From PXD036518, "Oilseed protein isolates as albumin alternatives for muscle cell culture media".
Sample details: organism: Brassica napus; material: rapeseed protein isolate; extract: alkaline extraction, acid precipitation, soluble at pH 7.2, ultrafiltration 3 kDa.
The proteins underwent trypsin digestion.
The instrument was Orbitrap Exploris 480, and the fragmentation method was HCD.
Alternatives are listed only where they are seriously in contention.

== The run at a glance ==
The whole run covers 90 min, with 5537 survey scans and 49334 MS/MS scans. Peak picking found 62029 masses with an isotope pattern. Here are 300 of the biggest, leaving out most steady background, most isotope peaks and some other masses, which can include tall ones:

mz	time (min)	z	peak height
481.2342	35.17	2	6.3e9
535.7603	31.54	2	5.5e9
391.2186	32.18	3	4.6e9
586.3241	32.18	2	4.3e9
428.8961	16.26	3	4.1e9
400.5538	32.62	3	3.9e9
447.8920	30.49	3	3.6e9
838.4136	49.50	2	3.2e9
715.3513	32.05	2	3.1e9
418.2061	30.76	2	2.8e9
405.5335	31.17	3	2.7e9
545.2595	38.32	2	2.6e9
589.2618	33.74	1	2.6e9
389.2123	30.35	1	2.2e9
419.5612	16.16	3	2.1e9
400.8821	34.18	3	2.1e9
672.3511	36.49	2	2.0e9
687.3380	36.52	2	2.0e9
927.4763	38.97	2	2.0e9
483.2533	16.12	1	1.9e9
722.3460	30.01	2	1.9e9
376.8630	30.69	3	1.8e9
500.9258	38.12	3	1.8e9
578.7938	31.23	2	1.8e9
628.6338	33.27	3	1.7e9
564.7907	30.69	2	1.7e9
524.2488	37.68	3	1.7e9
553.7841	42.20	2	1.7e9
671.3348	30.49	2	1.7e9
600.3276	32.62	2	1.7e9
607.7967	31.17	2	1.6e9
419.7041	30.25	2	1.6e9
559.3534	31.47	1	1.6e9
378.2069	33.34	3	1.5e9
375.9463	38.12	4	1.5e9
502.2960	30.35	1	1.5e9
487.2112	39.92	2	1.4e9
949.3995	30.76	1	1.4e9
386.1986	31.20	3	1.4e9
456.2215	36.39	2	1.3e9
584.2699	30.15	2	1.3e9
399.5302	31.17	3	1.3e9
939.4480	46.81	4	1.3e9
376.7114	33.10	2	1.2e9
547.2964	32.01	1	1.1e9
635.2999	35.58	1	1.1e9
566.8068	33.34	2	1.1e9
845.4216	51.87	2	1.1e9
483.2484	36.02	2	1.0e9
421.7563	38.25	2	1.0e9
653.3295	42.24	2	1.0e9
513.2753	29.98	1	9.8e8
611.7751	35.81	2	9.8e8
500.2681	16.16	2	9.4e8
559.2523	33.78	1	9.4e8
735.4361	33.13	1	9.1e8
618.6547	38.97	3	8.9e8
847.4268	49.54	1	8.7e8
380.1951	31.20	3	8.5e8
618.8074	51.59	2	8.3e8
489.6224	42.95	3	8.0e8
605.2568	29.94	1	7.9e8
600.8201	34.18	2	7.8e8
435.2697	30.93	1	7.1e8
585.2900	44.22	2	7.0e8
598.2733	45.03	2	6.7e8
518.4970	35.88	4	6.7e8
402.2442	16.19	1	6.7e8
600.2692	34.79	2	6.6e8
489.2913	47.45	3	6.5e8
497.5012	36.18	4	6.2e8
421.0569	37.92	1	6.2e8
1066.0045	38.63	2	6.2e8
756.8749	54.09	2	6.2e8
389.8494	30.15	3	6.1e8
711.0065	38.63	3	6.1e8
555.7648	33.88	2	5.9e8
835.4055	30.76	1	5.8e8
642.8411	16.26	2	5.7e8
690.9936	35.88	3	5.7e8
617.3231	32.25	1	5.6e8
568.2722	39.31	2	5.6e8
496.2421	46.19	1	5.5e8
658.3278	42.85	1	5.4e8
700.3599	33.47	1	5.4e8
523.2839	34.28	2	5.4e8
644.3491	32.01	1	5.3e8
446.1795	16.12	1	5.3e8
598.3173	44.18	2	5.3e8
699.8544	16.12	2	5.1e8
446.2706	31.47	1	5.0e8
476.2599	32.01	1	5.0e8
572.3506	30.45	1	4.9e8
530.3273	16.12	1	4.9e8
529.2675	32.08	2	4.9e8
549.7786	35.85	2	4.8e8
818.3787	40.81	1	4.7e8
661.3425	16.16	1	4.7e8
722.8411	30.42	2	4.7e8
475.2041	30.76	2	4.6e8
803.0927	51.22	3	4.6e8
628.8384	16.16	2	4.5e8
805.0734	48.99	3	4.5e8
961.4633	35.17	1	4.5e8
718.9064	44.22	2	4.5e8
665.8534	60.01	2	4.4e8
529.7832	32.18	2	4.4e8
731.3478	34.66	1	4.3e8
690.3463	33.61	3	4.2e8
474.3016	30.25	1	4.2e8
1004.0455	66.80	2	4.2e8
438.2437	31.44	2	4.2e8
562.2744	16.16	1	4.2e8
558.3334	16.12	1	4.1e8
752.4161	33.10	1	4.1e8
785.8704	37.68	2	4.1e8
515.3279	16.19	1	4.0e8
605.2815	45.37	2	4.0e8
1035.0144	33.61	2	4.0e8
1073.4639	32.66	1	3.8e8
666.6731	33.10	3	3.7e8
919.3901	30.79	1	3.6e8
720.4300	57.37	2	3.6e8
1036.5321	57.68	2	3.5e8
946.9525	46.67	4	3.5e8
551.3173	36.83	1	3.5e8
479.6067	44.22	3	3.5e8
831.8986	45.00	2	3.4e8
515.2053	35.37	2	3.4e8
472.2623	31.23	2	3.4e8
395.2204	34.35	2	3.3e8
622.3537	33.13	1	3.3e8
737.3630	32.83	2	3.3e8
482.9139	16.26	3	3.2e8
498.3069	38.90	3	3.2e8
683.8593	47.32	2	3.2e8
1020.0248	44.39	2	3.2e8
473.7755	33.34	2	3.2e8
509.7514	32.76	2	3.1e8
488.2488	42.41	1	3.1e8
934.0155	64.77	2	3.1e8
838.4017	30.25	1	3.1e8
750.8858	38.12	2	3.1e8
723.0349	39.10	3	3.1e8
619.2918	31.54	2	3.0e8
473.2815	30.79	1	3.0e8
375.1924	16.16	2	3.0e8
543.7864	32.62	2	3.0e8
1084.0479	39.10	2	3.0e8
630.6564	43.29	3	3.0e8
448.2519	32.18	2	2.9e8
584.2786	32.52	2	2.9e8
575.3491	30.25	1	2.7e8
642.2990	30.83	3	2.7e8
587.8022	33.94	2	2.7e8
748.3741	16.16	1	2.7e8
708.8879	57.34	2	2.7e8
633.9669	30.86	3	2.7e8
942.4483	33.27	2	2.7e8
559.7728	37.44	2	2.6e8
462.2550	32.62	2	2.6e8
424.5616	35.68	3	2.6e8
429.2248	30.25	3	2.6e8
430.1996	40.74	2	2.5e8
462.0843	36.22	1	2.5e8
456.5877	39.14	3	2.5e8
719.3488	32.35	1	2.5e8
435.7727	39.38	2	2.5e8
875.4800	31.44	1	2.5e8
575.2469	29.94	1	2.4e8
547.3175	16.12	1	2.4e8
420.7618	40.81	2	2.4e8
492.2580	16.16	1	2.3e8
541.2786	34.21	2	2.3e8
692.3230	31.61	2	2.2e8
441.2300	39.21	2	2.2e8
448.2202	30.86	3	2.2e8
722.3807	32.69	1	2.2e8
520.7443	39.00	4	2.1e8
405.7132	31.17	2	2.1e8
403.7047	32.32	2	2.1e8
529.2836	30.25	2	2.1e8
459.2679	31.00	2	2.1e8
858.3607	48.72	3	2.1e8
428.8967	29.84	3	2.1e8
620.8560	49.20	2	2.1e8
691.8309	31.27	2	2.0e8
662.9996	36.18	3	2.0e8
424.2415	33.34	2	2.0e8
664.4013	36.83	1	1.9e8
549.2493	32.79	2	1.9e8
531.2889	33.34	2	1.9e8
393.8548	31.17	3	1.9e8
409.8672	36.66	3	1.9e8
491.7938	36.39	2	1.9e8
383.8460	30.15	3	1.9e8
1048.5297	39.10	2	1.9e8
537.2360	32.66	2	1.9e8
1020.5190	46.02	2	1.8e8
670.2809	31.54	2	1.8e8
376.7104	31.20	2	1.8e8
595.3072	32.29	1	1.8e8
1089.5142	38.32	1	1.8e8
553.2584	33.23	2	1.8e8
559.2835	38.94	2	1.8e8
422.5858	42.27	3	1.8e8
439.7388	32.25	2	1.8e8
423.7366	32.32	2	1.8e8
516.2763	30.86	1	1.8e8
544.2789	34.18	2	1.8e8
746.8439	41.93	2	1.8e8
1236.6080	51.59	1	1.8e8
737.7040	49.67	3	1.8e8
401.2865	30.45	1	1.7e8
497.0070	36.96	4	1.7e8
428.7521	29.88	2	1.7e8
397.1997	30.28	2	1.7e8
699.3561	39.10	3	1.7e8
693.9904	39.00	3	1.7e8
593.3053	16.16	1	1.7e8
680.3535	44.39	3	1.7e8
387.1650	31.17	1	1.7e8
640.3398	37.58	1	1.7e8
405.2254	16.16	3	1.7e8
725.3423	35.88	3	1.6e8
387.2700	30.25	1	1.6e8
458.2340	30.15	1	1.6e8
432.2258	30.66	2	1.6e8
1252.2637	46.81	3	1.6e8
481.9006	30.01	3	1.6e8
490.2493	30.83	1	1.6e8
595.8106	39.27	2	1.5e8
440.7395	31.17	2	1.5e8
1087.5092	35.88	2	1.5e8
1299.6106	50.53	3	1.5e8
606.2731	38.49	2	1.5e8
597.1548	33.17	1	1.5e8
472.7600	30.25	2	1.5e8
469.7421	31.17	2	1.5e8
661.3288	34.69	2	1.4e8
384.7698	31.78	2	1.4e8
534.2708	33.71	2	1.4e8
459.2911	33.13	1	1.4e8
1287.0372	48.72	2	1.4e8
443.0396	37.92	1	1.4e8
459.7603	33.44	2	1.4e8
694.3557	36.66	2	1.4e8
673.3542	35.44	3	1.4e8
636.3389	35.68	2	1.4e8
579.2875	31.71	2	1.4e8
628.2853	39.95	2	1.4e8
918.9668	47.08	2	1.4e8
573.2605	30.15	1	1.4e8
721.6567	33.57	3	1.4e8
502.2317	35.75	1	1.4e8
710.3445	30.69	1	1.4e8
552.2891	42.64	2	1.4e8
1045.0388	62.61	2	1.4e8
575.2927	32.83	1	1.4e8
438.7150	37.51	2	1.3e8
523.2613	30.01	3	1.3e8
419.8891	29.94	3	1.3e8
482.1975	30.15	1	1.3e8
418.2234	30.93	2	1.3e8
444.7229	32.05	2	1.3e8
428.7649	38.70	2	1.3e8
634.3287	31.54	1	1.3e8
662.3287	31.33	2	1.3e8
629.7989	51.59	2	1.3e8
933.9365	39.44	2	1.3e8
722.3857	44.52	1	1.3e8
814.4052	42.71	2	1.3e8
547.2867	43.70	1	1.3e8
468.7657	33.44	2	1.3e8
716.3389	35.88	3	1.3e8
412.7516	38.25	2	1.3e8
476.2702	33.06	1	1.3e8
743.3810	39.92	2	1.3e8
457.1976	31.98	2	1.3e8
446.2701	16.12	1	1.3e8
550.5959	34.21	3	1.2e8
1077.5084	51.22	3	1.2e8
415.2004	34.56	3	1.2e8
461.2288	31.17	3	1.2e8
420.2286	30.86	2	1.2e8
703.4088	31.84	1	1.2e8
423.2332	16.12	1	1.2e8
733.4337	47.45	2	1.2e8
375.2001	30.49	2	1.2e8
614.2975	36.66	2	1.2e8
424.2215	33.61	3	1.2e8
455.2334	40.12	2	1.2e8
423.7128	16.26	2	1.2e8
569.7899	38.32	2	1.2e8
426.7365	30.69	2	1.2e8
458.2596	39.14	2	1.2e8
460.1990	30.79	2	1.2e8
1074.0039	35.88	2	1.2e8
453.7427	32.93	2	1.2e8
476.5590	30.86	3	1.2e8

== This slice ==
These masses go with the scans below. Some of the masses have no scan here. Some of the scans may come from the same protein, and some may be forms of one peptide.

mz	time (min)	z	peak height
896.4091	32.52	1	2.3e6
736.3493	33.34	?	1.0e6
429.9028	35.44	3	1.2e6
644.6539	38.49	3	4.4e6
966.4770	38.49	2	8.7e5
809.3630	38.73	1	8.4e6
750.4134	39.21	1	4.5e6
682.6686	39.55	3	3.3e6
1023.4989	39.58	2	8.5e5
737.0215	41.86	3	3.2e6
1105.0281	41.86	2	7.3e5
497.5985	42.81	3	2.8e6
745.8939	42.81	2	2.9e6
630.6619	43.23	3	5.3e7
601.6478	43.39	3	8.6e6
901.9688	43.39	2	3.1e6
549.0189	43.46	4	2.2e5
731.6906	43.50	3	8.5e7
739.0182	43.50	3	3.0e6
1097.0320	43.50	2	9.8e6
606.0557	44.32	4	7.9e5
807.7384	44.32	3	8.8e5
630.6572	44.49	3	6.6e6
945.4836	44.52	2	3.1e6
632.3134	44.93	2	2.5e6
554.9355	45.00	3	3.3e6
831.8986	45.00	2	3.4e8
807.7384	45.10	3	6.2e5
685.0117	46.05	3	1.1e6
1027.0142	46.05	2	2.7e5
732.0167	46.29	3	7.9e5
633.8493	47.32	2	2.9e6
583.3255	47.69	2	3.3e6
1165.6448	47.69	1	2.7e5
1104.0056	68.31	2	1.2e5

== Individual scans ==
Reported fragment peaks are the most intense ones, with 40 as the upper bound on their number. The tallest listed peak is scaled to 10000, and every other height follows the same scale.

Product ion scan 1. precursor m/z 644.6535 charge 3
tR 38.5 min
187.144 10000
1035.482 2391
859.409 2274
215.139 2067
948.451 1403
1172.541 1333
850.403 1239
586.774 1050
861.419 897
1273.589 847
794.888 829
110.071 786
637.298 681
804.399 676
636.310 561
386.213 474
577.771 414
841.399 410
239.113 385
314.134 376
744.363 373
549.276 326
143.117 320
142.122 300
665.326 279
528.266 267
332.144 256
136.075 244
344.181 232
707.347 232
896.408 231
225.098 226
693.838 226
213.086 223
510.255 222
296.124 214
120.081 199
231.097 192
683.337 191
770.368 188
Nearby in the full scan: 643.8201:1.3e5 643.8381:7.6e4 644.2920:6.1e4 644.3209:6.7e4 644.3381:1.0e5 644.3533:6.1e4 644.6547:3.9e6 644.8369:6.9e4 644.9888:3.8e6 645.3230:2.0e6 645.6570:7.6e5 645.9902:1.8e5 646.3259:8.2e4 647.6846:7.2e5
What each peak is:
386.213,y_4
549.276,y_5 +Y
636.310,y_6 +S
707.347,y_7 +A
804.399,y_8 +P
861.419,y_9 +G
948.451,y_10 +S
1035.482,y_11 +S
1172.541,y_12 +H
586.774,y_12 2+
1273.589,y_13 +T
637.298,y_13 2+
693.838,y_14 2+ +L
744.363,y_15 2+ +T
794.888,y_16 2+ +T
859.409,y_17 2+ +E
215.139,b_2 +TI
344.181,b_3 +E
577.771,y_12-H2O 2+
850.403,y_17-H2O 2+
528.266,b_5-H2O
683.337,b_14-H2O 2+
187.144,a_2
213.086,int. ET-H2O
225.098,int. HS
231.097,int. ET
239.113,int. TH
314.134,int. ETT-H2O
332.144,int. ETT
110.071,immonium H
136.075,immonium Y
Ranking:
1) TIETTLTHSSGPASYGGPR [very high, 99%]

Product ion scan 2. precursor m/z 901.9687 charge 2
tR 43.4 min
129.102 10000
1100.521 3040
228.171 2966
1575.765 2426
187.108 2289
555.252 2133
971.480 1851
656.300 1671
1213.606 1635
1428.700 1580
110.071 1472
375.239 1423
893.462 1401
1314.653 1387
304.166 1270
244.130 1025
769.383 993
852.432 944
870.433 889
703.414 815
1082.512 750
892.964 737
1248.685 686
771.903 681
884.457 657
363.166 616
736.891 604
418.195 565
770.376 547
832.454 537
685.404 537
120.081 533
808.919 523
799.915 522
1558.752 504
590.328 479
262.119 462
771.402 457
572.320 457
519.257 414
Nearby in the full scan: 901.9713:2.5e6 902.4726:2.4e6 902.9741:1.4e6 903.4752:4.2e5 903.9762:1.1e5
What each peak is:
187.108,y_2 +PA
244.130,y_3 +G
418.195,y_5 +SS
555.252,y_6 +H
656.300,y_7 +T
769.383,y_8 +L
870.433,y_9 +T
971.480,y_10 +T
1100.521,y_11 +E
1213.606,y_12 +I
1314.653,y_13 +T
1428.700,y_14 +N
1575.765,y_15 +F
852.432,y_16 2+ +K
228.171,b_2 +VK
375.239,b_3 +F
590.328,b_5 +NT
703.414,b_6 +I
832.454,b_7 +E
1248.685,b_11
736.891,b_13 2+ +HS
808.919,b_15 2+ +SG
1082.512,y_11-H2O
1558.752,y_15-NH3
572.320,b_5-H2O
685.404,b_6-H2O
771.402,b_14-H2O 2+
799.915,b_15-H2O 2+
892.964,precursor-H2O 2+
893.462,precursor-NH3 2+
262.119,int. FN
363.166,int. FNT
110.071,immonium H
120.081,immonium F
771.903,b_14-H2O 2+ 13C
Ranking:
1) VKFNTIETTLTHSSGPA [very high, 99%]

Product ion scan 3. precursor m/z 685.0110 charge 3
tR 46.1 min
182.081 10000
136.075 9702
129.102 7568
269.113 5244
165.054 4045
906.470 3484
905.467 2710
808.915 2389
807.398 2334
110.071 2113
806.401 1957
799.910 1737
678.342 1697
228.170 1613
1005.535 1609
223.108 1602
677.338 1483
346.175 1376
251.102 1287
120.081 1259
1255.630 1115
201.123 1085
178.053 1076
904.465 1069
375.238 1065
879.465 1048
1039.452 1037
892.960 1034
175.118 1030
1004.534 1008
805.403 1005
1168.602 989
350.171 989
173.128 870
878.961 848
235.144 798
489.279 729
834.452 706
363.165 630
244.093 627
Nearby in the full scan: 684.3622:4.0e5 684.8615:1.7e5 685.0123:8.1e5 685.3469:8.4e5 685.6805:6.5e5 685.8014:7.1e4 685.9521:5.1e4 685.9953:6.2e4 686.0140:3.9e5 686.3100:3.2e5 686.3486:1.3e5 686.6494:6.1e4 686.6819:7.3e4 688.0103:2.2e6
Relative to scan 2, the neutral mass is about 250.09 Da heavier. The peaks in common include scan 2's b_2, b_3 and b_15 2+.
What each peak is:
182.081,y_1 +Y
269.113,y_2 +S
228.170,b_2 +VK
375.238,b_3 +F
489.279,b_4 +N
808.915,b_15 2+
892.960,b_17 2+ +PA
251.102,y_2-H2O
799.910,b_15-H2O 2+
363.165,int. FNT
110.071,immonium H
120.081,immonium F
136.075,immonium Y
Ranking:
1) VKFNTIETTLTHSSGPASY [high, 90%]

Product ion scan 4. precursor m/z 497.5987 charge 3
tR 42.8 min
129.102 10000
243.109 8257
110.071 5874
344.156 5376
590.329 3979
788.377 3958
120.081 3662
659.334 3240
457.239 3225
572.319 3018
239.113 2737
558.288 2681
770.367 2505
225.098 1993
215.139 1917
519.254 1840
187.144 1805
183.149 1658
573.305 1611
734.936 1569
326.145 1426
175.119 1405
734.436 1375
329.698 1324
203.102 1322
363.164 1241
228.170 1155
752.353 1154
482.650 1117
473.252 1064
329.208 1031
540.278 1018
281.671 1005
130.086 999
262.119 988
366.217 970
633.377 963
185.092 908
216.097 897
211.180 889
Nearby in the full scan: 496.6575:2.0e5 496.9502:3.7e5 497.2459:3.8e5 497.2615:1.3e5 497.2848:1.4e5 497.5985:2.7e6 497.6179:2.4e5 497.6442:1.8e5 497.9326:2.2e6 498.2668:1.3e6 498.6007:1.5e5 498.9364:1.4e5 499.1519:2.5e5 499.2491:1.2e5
Relative to scan 2, this peptide measures about 312.15 Da lighter. Recurring here: that scan's b_2 and b_5. Shifted by that mass: that scan's y_6 to 243.109 (y_2 here), y_7 to 344.156 (y_3 here), y_8 to 457.239 (y_4 here), y_9 to 558.288 (y_5 here), y_10 to 659.334 (y_6 here).
What each peak is:
243.109,y_2 +HS
344.156,y_3 +T
457.239,y_4 +L
558.288,y_5 +T
659.334,y_6 +T
788.377,y_7 +E
228.170,b_2 +VK
590.329,b_5 +FNT
225.098,y_2-H2O
326.145,y_3-H2O
540.278,y_5-H2O
770.367,y_7-H2O
572.319,b_5-H2O
573.305,b_5-NH3
185.092,int. TT-H2O
187.144,int. TI-CO
203.102,int. TT
215.139,int. TI
216.097,int. NT
239.113,int. TH
262.119,int. FN
363.164,int. FNT
110.071,immonium H
120.081,immonium F
Ranking:
1) VKFNTIETTLTHS [very high, 99%]

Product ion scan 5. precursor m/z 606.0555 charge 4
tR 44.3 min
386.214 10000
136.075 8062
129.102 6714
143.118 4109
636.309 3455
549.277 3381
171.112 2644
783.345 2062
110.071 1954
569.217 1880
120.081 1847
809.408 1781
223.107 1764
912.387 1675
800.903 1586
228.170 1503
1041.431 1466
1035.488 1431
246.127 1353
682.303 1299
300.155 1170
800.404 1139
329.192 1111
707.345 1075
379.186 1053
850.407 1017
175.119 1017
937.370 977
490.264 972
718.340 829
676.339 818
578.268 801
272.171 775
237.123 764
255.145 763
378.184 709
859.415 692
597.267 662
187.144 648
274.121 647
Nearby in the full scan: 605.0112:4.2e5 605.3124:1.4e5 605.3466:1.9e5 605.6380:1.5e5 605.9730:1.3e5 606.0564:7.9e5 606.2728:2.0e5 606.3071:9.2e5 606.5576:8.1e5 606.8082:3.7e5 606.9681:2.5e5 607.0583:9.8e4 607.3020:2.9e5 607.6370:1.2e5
Against scan 1, the neutral mass is about 489.25 Da heavier. The peaks in common include that scan's y_4, y_5, y_6, y_7, y_11 and y_17 2+.
What each peak is:
175.119,y_1 +R
272.171,y_2 +P
329.192,y_3 +G
386.214,y_4 +G
549.277,y_5 +Y
636.309,y_6 +S
707.345,y_7 +A
1035.488,y_11
859.415,y_17 2+
228.170,b_2 +VK
490.264,b_4 +FN[Deamidated]
809.408,b_15 2+
255.145,y_2-NH3
850.407,y_17-H2O 2+
237.123,b_4-NH3 2+
800.404,b_15-H2O 2+
110.071,immonium H
120.081,immonium F
136.075,immonium Y
800.903,b_15-H2O 2+ 13C
Ranking:
1) VKFN[Deamidated]TIETTLTHSSGPASYGGPR [high, 95%]

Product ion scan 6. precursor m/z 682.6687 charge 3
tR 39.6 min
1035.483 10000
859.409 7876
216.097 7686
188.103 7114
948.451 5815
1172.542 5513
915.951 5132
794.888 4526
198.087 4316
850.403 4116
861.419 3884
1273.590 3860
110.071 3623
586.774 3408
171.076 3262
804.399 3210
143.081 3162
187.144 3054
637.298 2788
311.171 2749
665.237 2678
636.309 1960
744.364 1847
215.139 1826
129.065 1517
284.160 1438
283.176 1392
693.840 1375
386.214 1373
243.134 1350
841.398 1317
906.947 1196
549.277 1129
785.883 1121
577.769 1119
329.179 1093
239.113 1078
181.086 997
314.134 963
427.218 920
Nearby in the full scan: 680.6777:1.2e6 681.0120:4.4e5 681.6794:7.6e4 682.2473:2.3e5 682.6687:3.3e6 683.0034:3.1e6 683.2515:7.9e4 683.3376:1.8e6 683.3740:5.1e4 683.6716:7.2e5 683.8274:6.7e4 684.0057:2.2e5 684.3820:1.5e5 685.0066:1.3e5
Relative to scan 1, the neutral mass is about 114.05 Da heavier. The peaks in common include that scan's y_11, y_12, y_12 2+, y_13, y_13 2+, y_14 2+, y_15 2+ and y_16 2+. Shifted by that mass: that scan's b_2 to 329.179 (b_3 here).
What each peak is:
386.214,y_4
549.277,y_5 +Y
636.309,y_6 +S
804.399,y_8 +PA
861.419,y_9 +G
948.451,y_10 +S
1035.483,y_11 +S
1172.542,y_12 +H
586.774,y_12 2+
1273.590,y_13 +T
637.298,y_13 2+
693.840,y_14 2+ +L
744.364,y_15 2+ +T
794.888,y_16 2+ +T
915.951,y_18 2+ +IE
216.097,b_2 +NT
329.179,b_3 +I
859.409,b_17 2+
577.769,y_12-H2O 2+
785.883,y_16-H2O 2+
906.947,y_18-H2O 2+
198.087,b_2-H2O
311.171,b_3-H2O
850.403,b_17-H2O 2+
188.103,a_2
187.144,int. TI-CO
215.139,int. TI
239.113,int. TH
243.134,int. IE
110.071,immonium H
Ranking:
1) NTIETTLTHSSGPASYGGPR [very high, 99%]

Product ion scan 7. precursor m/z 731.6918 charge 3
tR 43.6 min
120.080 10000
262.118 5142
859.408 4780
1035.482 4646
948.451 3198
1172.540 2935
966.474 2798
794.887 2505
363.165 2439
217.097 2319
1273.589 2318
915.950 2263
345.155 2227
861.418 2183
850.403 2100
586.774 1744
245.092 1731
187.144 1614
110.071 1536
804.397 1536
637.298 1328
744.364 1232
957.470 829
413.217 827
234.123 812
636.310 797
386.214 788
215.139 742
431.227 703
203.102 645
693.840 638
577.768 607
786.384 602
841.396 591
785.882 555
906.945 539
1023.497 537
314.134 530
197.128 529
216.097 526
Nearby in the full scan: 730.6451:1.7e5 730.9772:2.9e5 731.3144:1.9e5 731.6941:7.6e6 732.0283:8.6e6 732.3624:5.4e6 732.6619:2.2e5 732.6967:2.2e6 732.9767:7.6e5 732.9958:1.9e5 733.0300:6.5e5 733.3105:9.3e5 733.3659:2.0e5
Relative to scan 6, this peptide measures about 147.07 Da heavier. The peaks in common include that scan's y_12, y_12 2+, y_13, y_13 2+, y_14 2+, y_15 2+, y_16 2+ and y_18 2+. Shifted by that mass: that scan's b_2 to 363.165 (b_3 here).
What each peak is:
386.214,y_4
636.310,y_6 +SY
804.397,y_8 +PA
861.418,y_9 +G
948.451,y_10 +S
1035.482,y_11 +S
1172.540,y_12 +H
586.774,y_12 2+
1273.589,y_13 +T
637.298,y_13 2+
693.840,y_14 2+ +L
744.364,y_15 2+ +T
794.887,y_16 2+ +T
859.408,y_17 2+ +E
915.950,y_18 2+ +I
966.474,y_19 2+ +T
1023.497,y_20 2+ +N
262.118,b_2 +FN
363.165,b_3 +T
786.384,y_8-H2O
577.768,y_12-H2O 2+
785.882,y_16-H2O 2+
850.403,y_17-H2O 2+
906.945,y_18-H2O 2+
957.470,y_19-H2O 2+
245.092,b_2-NH3
345.155,b_3-H2O
234.123,a_2
187.144,int. TI-CO
197.128,int. TI-H2O
203.102,int. TT
215.139,int. TI
216.097,int. NT
110.071,immonium H
120.080,immonium F
Ranking:
1) FNTIETTLTHSSGPASYGGPR [very high, 99%]

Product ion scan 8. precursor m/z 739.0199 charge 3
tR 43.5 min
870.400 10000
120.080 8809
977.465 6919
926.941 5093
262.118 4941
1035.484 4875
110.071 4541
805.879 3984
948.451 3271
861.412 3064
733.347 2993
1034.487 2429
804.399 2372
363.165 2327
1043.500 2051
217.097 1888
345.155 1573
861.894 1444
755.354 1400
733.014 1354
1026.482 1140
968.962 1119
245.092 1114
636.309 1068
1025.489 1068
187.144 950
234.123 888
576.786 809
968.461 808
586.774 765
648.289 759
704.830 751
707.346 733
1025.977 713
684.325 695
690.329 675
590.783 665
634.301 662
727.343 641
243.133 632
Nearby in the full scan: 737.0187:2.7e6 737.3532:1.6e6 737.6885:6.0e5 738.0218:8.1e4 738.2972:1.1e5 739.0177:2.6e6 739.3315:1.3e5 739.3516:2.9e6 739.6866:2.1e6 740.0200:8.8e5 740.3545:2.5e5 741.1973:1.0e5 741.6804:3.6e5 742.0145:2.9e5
What each peak is: none
Ranking: unassigned

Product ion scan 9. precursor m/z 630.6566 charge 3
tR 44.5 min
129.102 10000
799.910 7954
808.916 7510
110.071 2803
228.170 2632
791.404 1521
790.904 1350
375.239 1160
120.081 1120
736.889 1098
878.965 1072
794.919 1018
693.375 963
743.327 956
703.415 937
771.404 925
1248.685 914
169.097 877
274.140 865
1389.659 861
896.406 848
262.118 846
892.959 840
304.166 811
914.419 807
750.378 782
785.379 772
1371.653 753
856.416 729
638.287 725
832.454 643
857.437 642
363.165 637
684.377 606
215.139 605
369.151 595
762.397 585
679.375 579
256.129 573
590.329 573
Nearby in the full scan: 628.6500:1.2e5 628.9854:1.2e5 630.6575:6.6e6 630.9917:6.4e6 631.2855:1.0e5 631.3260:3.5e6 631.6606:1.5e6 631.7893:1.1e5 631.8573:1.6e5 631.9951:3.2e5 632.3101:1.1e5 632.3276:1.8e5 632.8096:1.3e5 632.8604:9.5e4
Relative to scan 2, this peptide measures about 87.03 Da heavier. Recurring here: scan 2's b_2, b_3, b_5, b_6, b_7, b_11, b_13 2+ and b_15 2+. Moved by the same mass: scan 2's y_2 to 274.140 (y_3 here), y_7 to 743.327 (y_8 here), y_8 to 856.416 (y_9 here).
What each peak is:
274.140,y_3 +PAS
743.327,y_8
856.416,y_9 +L
228.170,b_2 +VK
375.239,b_3 +F
590.329,b_5 +NT
703.415,b_6 +I
832.454,b_7 +E
1248.685,b_11
693.375,b_12 2+ +H
736.889,b_13 2+ +S
808.916,b_15 2+ +SG
857.437,b_16 2+ +P
892.959,b_17 2+ +A
256.129,y_3-H2O
363.165,y_8-H2O 2+
771.404,b_14-H2O 2+
799.910,b_15-H2O 2+
169.097,int. PA
215.139,int. TI
262.118,int. FN
369.151,int. HSSG
110.071,immonium H
120.081,immonium F
Ranking:
1) VKFNTIETTLTHSSGPAS [very high, 99%]

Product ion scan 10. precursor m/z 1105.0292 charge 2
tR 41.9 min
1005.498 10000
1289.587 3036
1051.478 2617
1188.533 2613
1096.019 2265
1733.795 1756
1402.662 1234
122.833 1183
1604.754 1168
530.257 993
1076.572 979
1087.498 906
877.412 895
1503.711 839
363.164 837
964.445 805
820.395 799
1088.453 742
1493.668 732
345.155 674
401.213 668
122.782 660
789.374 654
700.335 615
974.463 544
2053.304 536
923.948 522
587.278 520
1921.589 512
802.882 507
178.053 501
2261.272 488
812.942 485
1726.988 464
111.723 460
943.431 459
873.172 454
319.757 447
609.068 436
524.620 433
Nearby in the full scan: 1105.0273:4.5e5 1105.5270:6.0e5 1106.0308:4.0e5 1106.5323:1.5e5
What each peak is:
820.395,y_8
877.412,y_9 +G
964.445,y_10 +S
1051.478,y_11 +S
1188.533,y_12 +H
1289.587,y_13 +T
1402.662,y_14 +L
1503.711,y_15 +T
1604.754,y_16 +T
802.882,y_16 2+
1733.795,y_17 +E
923.948,y_18 2+ +I
974.463,y_19 2+ +T
363.164,b_3 +FNT
345.155,b_3-H2O
587.278,b_5-H2O
789.374,b_7-H2O
1096.019,precursor-H2O 2+
Ranking:
1) FNTIETTLTHSSGPASYGGP[Oxidation]R [very low, 35%]
2) FNTIETTLTHSSGP[Oxidation]ASYGGPR [very low, 35%]
3) none of these [very low, 30%]
The fragments leave the site open.

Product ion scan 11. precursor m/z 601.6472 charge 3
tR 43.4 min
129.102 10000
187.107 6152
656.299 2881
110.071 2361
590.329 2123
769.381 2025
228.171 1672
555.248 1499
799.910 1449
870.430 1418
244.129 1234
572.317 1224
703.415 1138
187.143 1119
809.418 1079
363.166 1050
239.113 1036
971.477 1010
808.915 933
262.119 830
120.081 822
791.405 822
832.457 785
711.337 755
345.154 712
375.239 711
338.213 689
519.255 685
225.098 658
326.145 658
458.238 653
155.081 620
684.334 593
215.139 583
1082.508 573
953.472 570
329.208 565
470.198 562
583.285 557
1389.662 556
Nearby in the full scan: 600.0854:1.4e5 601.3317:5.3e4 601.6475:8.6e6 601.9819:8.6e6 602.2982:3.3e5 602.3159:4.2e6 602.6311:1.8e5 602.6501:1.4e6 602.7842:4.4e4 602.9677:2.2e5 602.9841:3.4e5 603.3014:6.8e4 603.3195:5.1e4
Same neutral mass as scan 2, in a different charge state and at about the same time. Shared peaks include scan 2's b_15 2+, y_2, y_3, y_6, y_7, y_8, y_9 and y_10.
What each peak is:
187.107,y_2 +PA
244.129,y_3 +G
555.248,y_6 +HSS
656.299,y_7 +T
769.381,y_8 +L
870.430,y_9 +T
971.477,y_10 +T
228.171,b_2 +VK
375.239,b_3 +F
590.329,b_5 +NT
703.415,b_6 +I
832.457,b_7 +E
808.915,b_15 2+
953.472,y_10-H2O
1082.508,y_11-H2O
572.317,b_5-H2O
799.910,b_15-H2O 2+
155.081,int. GP
187.143,int. TI-CO
215.139,int. TI
225.098,int. HS
239.113,int. TH
262.119,int. FN
326.145,int. THS
345.154,int. FNT-H2O
363.166,int. FNT
110.071,immonium H
120.081,immonium F
809.418,b_15 2+ 13C
Ranking:
1) VKFNTIETTLTHSSGPA [very high, 99%]

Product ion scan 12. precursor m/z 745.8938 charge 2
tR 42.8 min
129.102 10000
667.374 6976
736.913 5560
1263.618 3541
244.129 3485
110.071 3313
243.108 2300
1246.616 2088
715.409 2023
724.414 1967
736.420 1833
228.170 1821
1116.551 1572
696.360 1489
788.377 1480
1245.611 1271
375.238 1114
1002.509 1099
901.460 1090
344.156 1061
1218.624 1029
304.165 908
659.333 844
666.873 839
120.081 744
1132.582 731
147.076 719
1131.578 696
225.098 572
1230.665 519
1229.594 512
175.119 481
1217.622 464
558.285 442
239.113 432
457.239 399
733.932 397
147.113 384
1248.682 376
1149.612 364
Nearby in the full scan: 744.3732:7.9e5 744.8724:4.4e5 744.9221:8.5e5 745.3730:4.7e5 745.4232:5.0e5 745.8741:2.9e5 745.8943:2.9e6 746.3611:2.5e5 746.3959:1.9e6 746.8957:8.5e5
The same neutral mass as scan 4, in a different charge state and at about the same time. The peaks in common include that scan's b_2, y_2, y_3, y_4, y_5, y_6 and y_7.
What each peak is:
243.108,y_2 +HS
344.156,y_3 +T
457.239,y_4 +L
558.285,y_5 +T
659.333,y_6 +T
788.377,y_7 +E
901.460,y_8 +I
1002.509,y_9 +T
1116.551,y_10 +N
1263.618,y_11 +F
696.360,y_12 2+ +K
228.170,b_2 +VK
375.238,b_3 +F
1248.682,b_11
225.098,y_2-H2O
1245.611,y_11-H2O
1230.665,b_11-H2O
239.113,int. TH
110.071,immonium H
120.081,immonium F
Ranking:
1) VKFNTIETTLTHS [very high, 99%]

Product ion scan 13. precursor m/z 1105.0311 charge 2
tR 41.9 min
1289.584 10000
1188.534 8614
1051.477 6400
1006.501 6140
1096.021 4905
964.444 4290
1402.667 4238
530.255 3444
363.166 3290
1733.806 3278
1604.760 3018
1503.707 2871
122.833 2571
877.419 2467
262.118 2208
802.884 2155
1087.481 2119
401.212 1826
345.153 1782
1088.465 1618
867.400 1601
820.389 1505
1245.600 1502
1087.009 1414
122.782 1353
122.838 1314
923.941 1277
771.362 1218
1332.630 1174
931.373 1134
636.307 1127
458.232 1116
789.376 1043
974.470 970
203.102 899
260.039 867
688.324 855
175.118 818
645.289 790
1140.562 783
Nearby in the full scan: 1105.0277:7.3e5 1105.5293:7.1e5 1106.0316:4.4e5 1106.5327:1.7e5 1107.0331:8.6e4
Compared with scan 7, the neutral mass is about 15.99 Da heavier. Shared peaks include scan 7's b_2, b_3 and y_6. Moved by the same mass: scan 7's y_8 to 820.389, y_9 to 877.419, y_10 to 964.444, y_11 to 1051.477, y_12 to 1188.534.
What each peak is:
175.118,y_1 +R
636.307,y_6
820.389,y_8 +P[Oxidation]A
877.419,y_9 +G
964.444,y_10 +S
1051.477,y_11 +S
1188.534,y_12 +H
1289.584,y_13 +T
645.289,y_13 2+
1402.667,y_14 +L
1503.707,y_15 +T
1604.760,y_16 +T
802.884,y_16 2+
1733.806,y_17 +E
867.400,y_17 2+
923.941,y_18 2+ +I
974.470,y_19 2+ +T
262.118,b_2 +FN
363.166,b_3 +T
1245.600,b_11
1332.630,b_12 +S
345.153,b_3-H2O
458.232,b_4-H2O
688.324,b_6-H2O
789.376,b_7-H2O
1140.562,b_10-H2O
1096.021,precursor-H2O 2+
203.102,int. TT
Ranking:
1) FNTIETTLTHSSGP[Oxidation]ASYGGPR [moderate, 70%]
2) none of these [very low, 30%]

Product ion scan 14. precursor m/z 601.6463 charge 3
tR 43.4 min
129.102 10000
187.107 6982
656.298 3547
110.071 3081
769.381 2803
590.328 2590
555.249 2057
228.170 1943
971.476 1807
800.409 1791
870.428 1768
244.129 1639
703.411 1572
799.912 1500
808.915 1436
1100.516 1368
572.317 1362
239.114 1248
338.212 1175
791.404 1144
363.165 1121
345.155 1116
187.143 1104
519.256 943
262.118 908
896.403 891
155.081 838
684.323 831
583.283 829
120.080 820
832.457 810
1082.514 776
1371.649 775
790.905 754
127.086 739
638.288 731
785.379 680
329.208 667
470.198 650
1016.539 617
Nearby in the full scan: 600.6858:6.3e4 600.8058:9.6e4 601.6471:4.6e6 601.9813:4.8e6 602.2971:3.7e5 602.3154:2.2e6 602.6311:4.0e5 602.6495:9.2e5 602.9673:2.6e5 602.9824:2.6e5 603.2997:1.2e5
Same precursor as scan 11 and at about the same time. Recurring here: scan 11's b_15 2+, y_2, y_3, y_6, y_7, y_8, y_9 and y_10.
What each peak is:
187.107,y_2 +PA
244.129,y_3 +G
555.249,y_6 +HSS
656.298,y_7 +T
769.381,y_8 +L
870.428,y_9 +T
971.476,y_10 +T
1100.516,y_11 +E
228.170,b_2 +VK
590.328,b_5 +FNT
703.411,b_6 +I
832.457,b_7 +E
808.915,b_15 2+
638.288,y_7-H2O
1082.514,y_11-H2O
572.317,b_5-H2O
1016.539,b_9-H2O
799.912,b_15-H2O 2+
127.086,int. GP-CO
155.081,int. GP
239.114,int. TH
262.118,int. FN
345.155,int. FNT-H2O
363.165,int. FNT
110.071,immonium H
120.080,immonium F
800.409,b_15-H2O 2+ 13C
Ranking:
1) VKFNTIETTLTHSSGPA [very high, 99%]

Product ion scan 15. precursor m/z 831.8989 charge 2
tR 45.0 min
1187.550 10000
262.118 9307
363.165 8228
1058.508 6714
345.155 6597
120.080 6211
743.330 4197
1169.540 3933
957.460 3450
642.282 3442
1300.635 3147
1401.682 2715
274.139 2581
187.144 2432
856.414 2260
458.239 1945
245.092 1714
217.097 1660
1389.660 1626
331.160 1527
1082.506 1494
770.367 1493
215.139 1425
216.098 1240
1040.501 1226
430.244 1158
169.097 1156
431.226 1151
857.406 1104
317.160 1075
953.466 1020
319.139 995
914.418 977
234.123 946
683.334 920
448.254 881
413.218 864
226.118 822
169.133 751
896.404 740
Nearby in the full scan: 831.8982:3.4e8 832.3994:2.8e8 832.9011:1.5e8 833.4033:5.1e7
Against scan 9, the neutral mass is about 227.16 Da lighter. Shared peaks include scan 9's y_3, y_8 and y_9. Moved by the same mass: that scan's b_5 to 363.165 (b_3 here).
What each peak is:
274.139,y_3 +PAS
331.160,y_4 +G
642.282,y_7 +HSS
743.330,y_8 +T
856.414,y_9 +L
957.460,y_10 +T
1058.508,y_11 +T
1187.550,y_12 +E
1300.635,y_13 +I
1401.682,y_14 +T
262.118,b_2 +FN
363.165,b_3 +T
1389.660,b_13
1040.501,y_11-H2O
1169.540,y_12-H2O
245.092,b_2-NH3
345.155,b_3-H2O
458.239,b_4-H2O
770.367,b_15-H2O 2+
234.123,a_2
169.097,int. PA
187.144,int. TI-CO
215.139,int. TI
216.098,int. NT
226.118,int. GPA
120.080,immonium F
Ranking:
1) FNTIETTLTHSSGPAS [very high, 99%]

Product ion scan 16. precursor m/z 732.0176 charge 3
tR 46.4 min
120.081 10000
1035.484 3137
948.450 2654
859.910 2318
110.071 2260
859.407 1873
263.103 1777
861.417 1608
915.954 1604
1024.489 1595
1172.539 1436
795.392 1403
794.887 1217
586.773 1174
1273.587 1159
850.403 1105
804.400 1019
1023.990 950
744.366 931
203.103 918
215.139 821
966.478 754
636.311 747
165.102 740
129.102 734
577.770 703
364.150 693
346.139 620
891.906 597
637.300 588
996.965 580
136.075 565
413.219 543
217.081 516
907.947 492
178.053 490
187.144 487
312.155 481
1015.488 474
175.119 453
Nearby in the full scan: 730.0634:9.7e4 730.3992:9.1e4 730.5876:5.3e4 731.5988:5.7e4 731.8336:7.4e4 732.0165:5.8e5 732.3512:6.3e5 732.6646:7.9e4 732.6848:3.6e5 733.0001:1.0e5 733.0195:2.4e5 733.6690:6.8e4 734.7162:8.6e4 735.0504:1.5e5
Compared with scan 7, this peptide measures about 0.98 Da heavier. The peaks in common include that scan's y_12, y_12 2+, y_13, y_13 2+, y_16 2+, y_17 2+, y_18 2+ and y_19 2+. Shifted by that mass, divided by the ion's charge: that scan's b_2 to 263.103, b_3 to 364.150, y_20 2+ to 1023.990.
What each peak is:
175.119,y_1 +R
165.102,y_3 2+ +GP
636.311,y_6 +SYG
804.400,y_8 +PA
861.417,y_9 +G
948.450,y_10 +S
1035.484,y_11 +S
1172.539,y_12 +H
586.773,y_12 2+
1273.587,y_13 +T
637.300,y_13 2+
794.887,y_16 2+ +TTL
859.407,y_17 2+ +E
915.954,y_18 2+ +I
966.478,y_19 2+ +T
1023.990,y_20 2+ +N[Deamidated]
263.103,b_2 +FN[Deamidated]
364.150,b_3 +T
744.366,b_14 2+
577.770,y_12-H2O 2+
850.403,y_17-H2O 2+
1015.488,y_20-NH3 2+
346.139,b_3-H2O
187.144,int. TI-CO
203.103,int. TT
215.139,int. TI
217.081,int. N[Deamidated]T
110.071,immonium H
120.081,immonium F
136.075,immonium Y
795.392,y_16 2+ 13C
859.910,y_17 2+ 13C
1024.489,y_20 2+ 13C
Ranking:
1) FN[Deamidated]TIETTLTHSSGPASYGGPR [very high, 98%]

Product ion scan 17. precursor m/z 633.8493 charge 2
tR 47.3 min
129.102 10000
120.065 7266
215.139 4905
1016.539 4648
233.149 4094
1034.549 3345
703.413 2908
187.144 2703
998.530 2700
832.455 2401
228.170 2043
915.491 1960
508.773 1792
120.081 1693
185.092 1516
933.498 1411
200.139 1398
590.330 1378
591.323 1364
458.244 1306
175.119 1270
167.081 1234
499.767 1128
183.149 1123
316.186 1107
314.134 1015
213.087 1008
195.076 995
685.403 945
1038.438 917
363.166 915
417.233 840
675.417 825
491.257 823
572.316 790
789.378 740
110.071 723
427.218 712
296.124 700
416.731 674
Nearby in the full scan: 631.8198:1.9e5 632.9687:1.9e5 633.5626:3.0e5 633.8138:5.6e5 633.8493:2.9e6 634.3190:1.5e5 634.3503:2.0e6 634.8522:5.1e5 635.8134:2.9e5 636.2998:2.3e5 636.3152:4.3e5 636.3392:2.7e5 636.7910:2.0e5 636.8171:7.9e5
Against scan 12, this peptide measures about 224.09 Da lighter. Shared peaks include scan 12's b_2. Moved by the same mass: scan 12's y_3 to 120.065 (y_1 here), y_4 to 233.149 (y_2 here).
What each peak is:
120.065,y_1 +T
233.149,y_2 +L
228.170,b_2 +VK
590.330,b_5 +FNT
703.413,b_6 +I
832.455,b_7 +E
416.731,b_7 2+
933.498,b_8 +T
1034.549,b_9 +T
215.139,y_2-H2O
316.186,y_3-H2O
417.233,y_4-H2O
572.316,b_5-H2O
685.403,b_6-H2O
915.491,b_8-H2O
458.244,b_8-H2O 2+
1016.539,b_9-H2O
508.773,b_9-H2O 2+
675.417,a_6
363.166,int. FNT
491.257,int. KFNT
120.081,immonium F
Ranking:
1) VKFNTIETTLT [very high, 99%]

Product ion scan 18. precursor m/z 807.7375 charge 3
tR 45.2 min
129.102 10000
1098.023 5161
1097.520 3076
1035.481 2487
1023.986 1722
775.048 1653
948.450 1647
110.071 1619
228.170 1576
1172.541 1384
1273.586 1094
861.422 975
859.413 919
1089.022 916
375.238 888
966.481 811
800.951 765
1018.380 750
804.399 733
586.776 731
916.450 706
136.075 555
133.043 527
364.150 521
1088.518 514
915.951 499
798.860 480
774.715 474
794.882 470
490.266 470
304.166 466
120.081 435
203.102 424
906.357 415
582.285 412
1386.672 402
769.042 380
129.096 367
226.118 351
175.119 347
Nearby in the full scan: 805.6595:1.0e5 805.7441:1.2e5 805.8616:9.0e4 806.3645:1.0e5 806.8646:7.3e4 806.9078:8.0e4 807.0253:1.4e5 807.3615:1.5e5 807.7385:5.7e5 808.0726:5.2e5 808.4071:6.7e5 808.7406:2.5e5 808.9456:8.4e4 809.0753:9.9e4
The same neutral mass as scan 5, in a different charge state. The peaks in common include that scan's b_2, b_4, y_1, y_11 and y_17 2+.
What each peak is:
175.119,y_1 +R
804.399,y_8
861.422,y_9 +G
948.450,y_10 +S
1035.481,y_11 +S
1172.541,y_12 +H
586.776,y_12 2+
1273.586,y_13 +T
1386.672,y_14 +L
794.882,y_16 2+ +TT
859.413,y_17 2+ +E
915.951,y_18 2+ +I
966.481,y_19 2+ +T
1023.986,y_20 2+ +N[Deamidated]
1097.520,y_21 2+ +F
774.715,y_22 3+ +K
228.170,b_2 +VK
375.238,b_3 +F
490.266,b_4 +N[Deamidated]
1088.518,y_21-H2O 2+
203.102,int. TT
226.118,int. GPA
364.150,int. FN[Deamidated]T
110.071,immonium H
120.081,immonium F
136.075,immonium Y
916.450,y_18 2+ 13C
1089.022,y_21-H2O 2+ 13C
1098.023,y_21 2+ 13C
Ranking:
1) VKFN[Deamidated]TIETTLTHSSGPASYGGPR [very high, 99%]

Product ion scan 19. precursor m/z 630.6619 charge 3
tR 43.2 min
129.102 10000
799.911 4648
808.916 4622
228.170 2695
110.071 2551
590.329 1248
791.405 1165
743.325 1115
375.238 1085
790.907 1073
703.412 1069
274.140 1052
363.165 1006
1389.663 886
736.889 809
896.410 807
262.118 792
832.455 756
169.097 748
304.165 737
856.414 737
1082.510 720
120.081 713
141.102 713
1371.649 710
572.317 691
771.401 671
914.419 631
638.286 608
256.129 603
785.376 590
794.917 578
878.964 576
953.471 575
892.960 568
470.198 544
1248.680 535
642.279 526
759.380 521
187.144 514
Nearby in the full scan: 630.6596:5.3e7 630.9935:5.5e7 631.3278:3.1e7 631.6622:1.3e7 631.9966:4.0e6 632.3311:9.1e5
Same precursor as scan 9. Recurring here: that scan's b_7, b_11, b_13 2+, b_15 2+, b_17 2+, y_3, y_8 and y_9.
What each peak is:
274.140,y_3 +PAS
642.279,y_7
743.325,y_8 +T
856.414,y_9 +L
228.170,b_2 +VK
375.238,b_3 +F
590.329,b_5 +NT
703.412,b_6 +I
832.455,b_7 +E
1248.680,b_11
736.889,b_13 2+ +HS
808.916,b_15 2+ +SG
892.960,b_17 2+ +PA
256.129,y_3-H2O
363.165,y_8-H2O 2+
572.317,b_5-H2O
771.401,b_14-H2O 2+
799.911,b_15-H2O 2+
141.102,int. PA-CO
169.097,int. PA
262.118,int. FN
110.071,immonium H
120.081,immonium F
Ranking:
1) VKFNTIETTLTHSSGPAS [high, 90%]

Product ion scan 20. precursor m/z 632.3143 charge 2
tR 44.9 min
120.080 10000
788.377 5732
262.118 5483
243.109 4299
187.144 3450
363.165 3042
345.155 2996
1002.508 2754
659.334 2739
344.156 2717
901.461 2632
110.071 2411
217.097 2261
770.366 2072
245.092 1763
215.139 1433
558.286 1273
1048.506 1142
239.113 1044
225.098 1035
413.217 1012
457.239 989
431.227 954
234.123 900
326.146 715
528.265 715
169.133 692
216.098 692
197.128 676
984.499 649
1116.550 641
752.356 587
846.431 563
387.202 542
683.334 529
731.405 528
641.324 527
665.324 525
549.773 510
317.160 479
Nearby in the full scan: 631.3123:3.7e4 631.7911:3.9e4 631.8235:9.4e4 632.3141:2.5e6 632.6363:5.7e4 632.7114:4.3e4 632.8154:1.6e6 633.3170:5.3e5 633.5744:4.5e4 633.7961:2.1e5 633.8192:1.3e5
Against scan 12, this peptide measures about 227.16 Da lighter. Shared peaks include that scan's y_3, y_4, y_5, y_6, y_7, y_8, y_9 and y_10.
What each peak is:
243.109,y_2 +HS
344.156,y_3 +T
457.239,y_4 +L
558.286,y_5 +T
659.334,y_6 +T
788.377,y_7 +E
901.461,y_8 +I
1002.508,y_9 +T
1116.550,y_10 +N
262.118,b_2 +FN
363.165,b_3 +T
225.098,y_2-H2O
326.146,y_3-H2O
641.324,y_6-H2O
770.366,y_7-H2O
984.499,y_9-H2O
549.773,y_10-H2O 2+
245.092,b_2-NH3
345.155,b_3-H2O
234.123,a_2
187.144,int. TI-CO
197.128,int. TI-H2O
215.139,int. TI
216.098,int. NT
239.113,int. TH
110.071,immonium H
120.080,immonium F
Ranking:
1) FNTIETTLTHS [very high, 99%]

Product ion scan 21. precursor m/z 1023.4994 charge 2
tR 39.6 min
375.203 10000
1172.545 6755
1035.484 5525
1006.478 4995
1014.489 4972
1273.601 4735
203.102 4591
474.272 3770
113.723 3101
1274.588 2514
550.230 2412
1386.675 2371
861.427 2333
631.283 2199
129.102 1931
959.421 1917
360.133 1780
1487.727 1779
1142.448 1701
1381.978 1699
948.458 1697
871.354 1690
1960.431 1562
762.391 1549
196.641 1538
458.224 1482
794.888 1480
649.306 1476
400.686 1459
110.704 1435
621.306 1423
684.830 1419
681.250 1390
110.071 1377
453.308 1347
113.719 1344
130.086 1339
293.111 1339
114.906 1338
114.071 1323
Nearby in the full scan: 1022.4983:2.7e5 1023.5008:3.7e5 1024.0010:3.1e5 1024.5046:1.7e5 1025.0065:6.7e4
Same neutral mass as scan 6, in a different charge state and at about the same time. Shared peaks include scan 6's y_9, y_10, y_11, y_12, y_13 and y_16 2+.
What each peak is:
861.427,y_9
948.458,y_10 +S
1035.484,y_11 +S
1172.545,y_12 +H
1273.601,y_13 +T
1386.675,y_14 +L
1487.727,y_15 +T
794.888,y_16 2+ +T
458.224,b_4
684.830,y_14-H2O 2+
1014.489,precursor-H2O 2+
110.071,immonium H
Ranking:
1) NTIETTLTHSSGPASYGGPR [high, 90%]

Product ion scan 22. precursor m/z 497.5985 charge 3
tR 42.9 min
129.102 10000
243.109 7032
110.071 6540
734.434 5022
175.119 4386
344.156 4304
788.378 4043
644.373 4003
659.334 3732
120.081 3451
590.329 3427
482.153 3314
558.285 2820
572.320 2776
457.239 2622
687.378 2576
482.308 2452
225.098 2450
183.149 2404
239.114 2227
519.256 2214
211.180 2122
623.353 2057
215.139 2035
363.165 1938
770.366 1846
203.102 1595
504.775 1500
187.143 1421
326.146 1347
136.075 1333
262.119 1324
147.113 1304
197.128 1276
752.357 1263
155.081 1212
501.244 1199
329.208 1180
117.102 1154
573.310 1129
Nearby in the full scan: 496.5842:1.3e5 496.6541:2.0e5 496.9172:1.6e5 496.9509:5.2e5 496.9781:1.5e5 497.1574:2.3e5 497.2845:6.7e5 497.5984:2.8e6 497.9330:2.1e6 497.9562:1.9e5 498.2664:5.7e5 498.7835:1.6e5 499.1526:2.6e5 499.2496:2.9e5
The same precursor as scan 4 and at about the same time. Recurring here: that scan's b_5, y_2, y_3, y_4, y_5, y_6 and y_7.
What each peak is:
243.109,y_2 +HS
344.156,y_3 +T
457.239,y_4 +L
558.285,y_5 +T
659.334,y_6 +T
788.378,y_7 +E
590.329,b_5
225.098,y_2-H2O
326.146,y_3-H2O
770.366,y_7-H2O
572.320,b_5-H2O
187.143,int. TI-CO
197.128,int. TI-H2O
203.102,int. TT
215.139,int. TI
239.114,int. TH
262.119,int. FN
363.165,int. FNT
110.071,immonium H
120.081,immonium F
Ranking:
1) VKFNTIETTLTHS [very high, 99%]

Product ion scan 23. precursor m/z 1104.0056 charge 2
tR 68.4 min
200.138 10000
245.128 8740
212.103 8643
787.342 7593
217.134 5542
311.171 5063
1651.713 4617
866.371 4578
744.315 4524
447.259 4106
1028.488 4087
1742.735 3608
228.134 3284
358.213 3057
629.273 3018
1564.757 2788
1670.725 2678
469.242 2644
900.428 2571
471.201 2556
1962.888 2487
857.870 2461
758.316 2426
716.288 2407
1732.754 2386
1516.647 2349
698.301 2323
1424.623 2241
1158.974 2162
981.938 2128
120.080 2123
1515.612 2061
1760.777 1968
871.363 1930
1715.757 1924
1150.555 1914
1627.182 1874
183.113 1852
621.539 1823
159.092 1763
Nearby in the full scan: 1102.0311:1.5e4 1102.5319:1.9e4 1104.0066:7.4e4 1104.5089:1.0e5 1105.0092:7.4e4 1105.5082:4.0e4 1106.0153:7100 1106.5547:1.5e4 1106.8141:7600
What each peak is: none
Ranking: unknown

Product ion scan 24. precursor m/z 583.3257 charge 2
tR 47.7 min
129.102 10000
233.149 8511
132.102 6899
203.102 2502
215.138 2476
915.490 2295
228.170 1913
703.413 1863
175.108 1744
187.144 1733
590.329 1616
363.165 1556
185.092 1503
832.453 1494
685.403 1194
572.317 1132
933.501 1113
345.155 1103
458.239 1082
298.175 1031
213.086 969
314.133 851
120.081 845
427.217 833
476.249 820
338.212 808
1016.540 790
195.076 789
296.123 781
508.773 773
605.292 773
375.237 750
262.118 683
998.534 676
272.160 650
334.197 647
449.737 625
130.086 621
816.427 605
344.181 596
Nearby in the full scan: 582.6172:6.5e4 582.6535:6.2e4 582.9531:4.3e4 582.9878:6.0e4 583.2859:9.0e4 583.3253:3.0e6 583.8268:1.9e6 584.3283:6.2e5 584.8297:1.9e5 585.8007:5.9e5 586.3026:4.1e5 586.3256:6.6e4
Compared with scan 17, the neutral mass is about 101.05 Da lighter. The peaks in common include that scan's b_2, b_5, b_6, b_7 and b_8. Moved by the same mass: that scan's y_2 to 132.102 (y_1 here).
What each peak is:
132.102,y_1 +L
233.149,y_2 +T
334.197,y_3 +T
228.170,b_2 +VK
375.237,b_3 +F
590.329,b_5 +NT
703.413,b_6 +I
832.453,b_7 +E
933.501,b_8 +T
215.138,y_2-H2O
572.317,b_5-H2O
685.403,b_6-H2O
915.490,b_8-H2O
1016.540,b_9-H2O
508.773,b_9-H2O 2+
175.108,int. TT-CO
185.092,int. TT-H2O
203.102,int. TT
262.118,int. FN
344.181,int. TIE
345.155,int. FNT-H2O
363.165,int. FNT
476.249,int. FNTI
120.081,immonium F
Ranking:
1) VKFNTIETTL [very high, 99%]

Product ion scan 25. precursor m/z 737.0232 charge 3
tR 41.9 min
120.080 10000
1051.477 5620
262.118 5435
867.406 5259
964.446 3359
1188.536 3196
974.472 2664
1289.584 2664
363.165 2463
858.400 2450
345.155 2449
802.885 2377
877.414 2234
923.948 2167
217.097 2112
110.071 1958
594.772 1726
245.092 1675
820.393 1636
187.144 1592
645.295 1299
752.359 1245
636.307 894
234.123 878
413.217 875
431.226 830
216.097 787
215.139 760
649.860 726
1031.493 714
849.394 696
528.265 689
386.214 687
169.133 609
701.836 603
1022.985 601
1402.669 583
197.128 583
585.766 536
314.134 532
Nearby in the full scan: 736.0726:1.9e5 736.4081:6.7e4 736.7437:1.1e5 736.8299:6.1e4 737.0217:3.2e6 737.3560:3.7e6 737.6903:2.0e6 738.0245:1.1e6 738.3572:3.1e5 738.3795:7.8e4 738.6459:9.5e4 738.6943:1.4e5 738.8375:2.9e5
Compared with scan 7, the neutral mass is about 15.99 Da heavier. Recurring here: that scan's b_2, b_3, y_4 and y_6. Moved by the same mass: that scan's y_8 to 820.393, y_9 to 877.414, y_10 to 964.446, y_11 to 1051.477, y_12 to 1188.536.
What each peak is:
386.214,y_4
636.307,y_6 +SY
820.393,y_8 +P[Oxidation]A
877.414,y_9 +G
964.446,y_10 +S
1051.477,y_11 +S
1188.536,y_12 +H
594.772,y_12 2+
1289.584,y_13 +T
645.295,y_13 2+
1402.669,y_14 +L
701.836,y_14 2+
752.359,y_15 2+ +T
802.885,y_16 2+ +T
867.406,y_17 2+ +E
923.948,y_18 2+ +I
974.472,y_19 2+ +T
1031.493,y_20 2+ +N
262.118,b_2 +FN
363.165,b_3 +T
585.766,y_12-H2O 2+
858.400,y_17-H2O 2+
1022.985,y_20-NH3 2+
245.092,b_2-NH3
345.155,b_3-H2O
234.123,a_2
187.144,int. TI-CO
197.128,int. TI-H2O
215.139,int. TI
216.097,int. NT
110.071,immonium H
120.080,immonium F
Ranking:
1) FNTIETTLTHSSGP[Oxidation]ASYGGPR [moderate, 75%]
2) none of these [very low, 25%]

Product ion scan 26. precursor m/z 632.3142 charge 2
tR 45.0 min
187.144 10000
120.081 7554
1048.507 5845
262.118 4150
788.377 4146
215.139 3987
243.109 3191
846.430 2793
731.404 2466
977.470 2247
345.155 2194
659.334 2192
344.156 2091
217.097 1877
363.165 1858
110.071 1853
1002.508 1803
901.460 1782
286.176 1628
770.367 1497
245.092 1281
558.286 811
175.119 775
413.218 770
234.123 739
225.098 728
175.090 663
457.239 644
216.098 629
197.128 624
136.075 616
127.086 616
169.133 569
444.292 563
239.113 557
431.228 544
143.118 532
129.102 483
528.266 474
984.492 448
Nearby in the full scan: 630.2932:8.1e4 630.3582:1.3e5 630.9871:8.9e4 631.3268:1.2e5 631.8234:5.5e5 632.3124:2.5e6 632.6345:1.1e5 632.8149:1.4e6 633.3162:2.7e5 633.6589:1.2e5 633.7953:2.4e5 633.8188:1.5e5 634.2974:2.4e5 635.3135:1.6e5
The same precursor as scan 20 and at about the same time. The peaks in common include scan 20's y_2, y_3, y_4, y_5, y_6, y_7, y_8 and y_9.
What each peak is:
243.109,y_2 +HS
344.156,y_3 +T
457.239,y_4 +L
558.286,y_5 +T
659.334,y_6 +T
788.377,y_7 +E
901.460,y_8 +I
1002.508,y_9 +T
262.118,b_2 +FN
363.165,b_3 +T
225.098,y_2-H2O
770.367,y_7-H2O
984.492,y_9-H2O
245.092,b_2-NH3
345.155,b_3-H2O
234.123,a_2
187.144,int. TI-CO
197.128,int. TI-H2O
215.139,int. TI
216.098,int. NT
239.113,int. TH
110.071,immonium H
120.081,immonium F
Ranking:
1) FNTIETTLTHS [very high, 99%]

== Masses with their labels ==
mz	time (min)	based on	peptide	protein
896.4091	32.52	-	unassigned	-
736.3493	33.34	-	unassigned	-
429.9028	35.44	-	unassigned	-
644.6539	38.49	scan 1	TIETTLTHSSGPASYGGPR	CRUA (or a close relative)
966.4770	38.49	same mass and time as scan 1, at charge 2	TIETTLTHSSGPASYGGPR	CRUA (or a close relative)
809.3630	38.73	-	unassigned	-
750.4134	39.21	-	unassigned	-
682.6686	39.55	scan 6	NTIETTLTHSSGPASYGGPR	CRUA (or a close relative)
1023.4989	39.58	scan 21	NTIETTLTHSSGPASYGGPR	CRUA (or a close relative)
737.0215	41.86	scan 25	FNTIETTLTHSSGP[Oxidation]ASYGGPR (uncertain)	CRUA (or a close relative), if the peptide is right
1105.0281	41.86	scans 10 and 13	FNTIETTLTHSSGP[Oxidation]ASYGGPR (uncertain)	CRUA (or a close relative), if the peptide is right
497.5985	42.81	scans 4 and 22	VKFNTIETTLTHS	CRUA (or a close relative)
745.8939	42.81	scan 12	VKFNTIETTLTHS	CRUA (or a close relative)
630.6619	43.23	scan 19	VKFNTIETTLTHSSGPAS	CRUA (or a close relative)
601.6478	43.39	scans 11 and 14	VKFNTIETTLTHSSGPA	CRUA (or a close relative)
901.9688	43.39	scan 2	VKFNTIETTLTHSSGPA	CRUA (or a close relative)
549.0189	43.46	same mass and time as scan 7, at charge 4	FNTIETTLTHSSGPASYGGPR	CRUA (or a close relative)
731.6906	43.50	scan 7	FNTIETTLTHSSGPASYGGPR	CRUA (or a close relative)
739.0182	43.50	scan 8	unassigned	-
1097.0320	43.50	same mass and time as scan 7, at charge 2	FNTIETTLTHSSGPASYGGPR	CRUA (or a close relative)
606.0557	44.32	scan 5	VKFN[Deamidated]TIETTLTHSSGPASYGGPR	CRUA (or a close relative)
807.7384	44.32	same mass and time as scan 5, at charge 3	VKFN[Deamidated]TIETTLTHSSGPASYGGPR	CRUA (or a close relative)
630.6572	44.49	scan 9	VKFNTIETTLTHSSGPAS	CRUA (or a close relative)
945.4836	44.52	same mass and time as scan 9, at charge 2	VKFNTIETTLTHSSGPAS	CRUA (or a close relative)
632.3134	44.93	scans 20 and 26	FNTIETTLTHS	CRUA (or a close relative)
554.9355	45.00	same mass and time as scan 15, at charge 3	FNTIETTLTHSSGPAS	CRUA (or a close relative)
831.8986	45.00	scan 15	FNTIETTLTHSSGPAS	CRUA (or a close relative)
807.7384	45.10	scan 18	VKFN[Deamidated]TIETTLTHSSGPASYGGPR	CRUA (or a close relative)
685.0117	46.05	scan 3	VKFNTIETTLTHSSGPASY	CRUA (or a close relative)
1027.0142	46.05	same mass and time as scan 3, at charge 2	VKFNTIETTLTHSSGPASY	CRUA (or a close relative)
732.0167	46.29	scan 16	FN[Deamidated]TIETTLTHSSGPASYGGPR	CRUA (or a close relative)
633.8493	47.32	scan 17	VKFNTIETTLT	CRUA (or a close relative)
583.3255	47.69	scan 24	VKFNTIETTL	CRUA (or a close relative)
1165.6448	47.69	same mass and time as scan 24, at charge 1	VKFNTIETTL	CRUA (or a close relative)
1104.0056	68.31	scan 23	unassigned	-

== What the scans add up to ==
- Scans 1, 2, 3, 4, 5, 6, 7, 9, 11, 12, 14, 15, 16, 17, 18, 19, 20, 21, 22, 24 and 26: 12 peptides of Cruciferin (CRUA, P11090). These scans cover residues 462-484 of its 488 residues. Each could also come from a close relative. Scans 10, 13 and 25 may belong here too.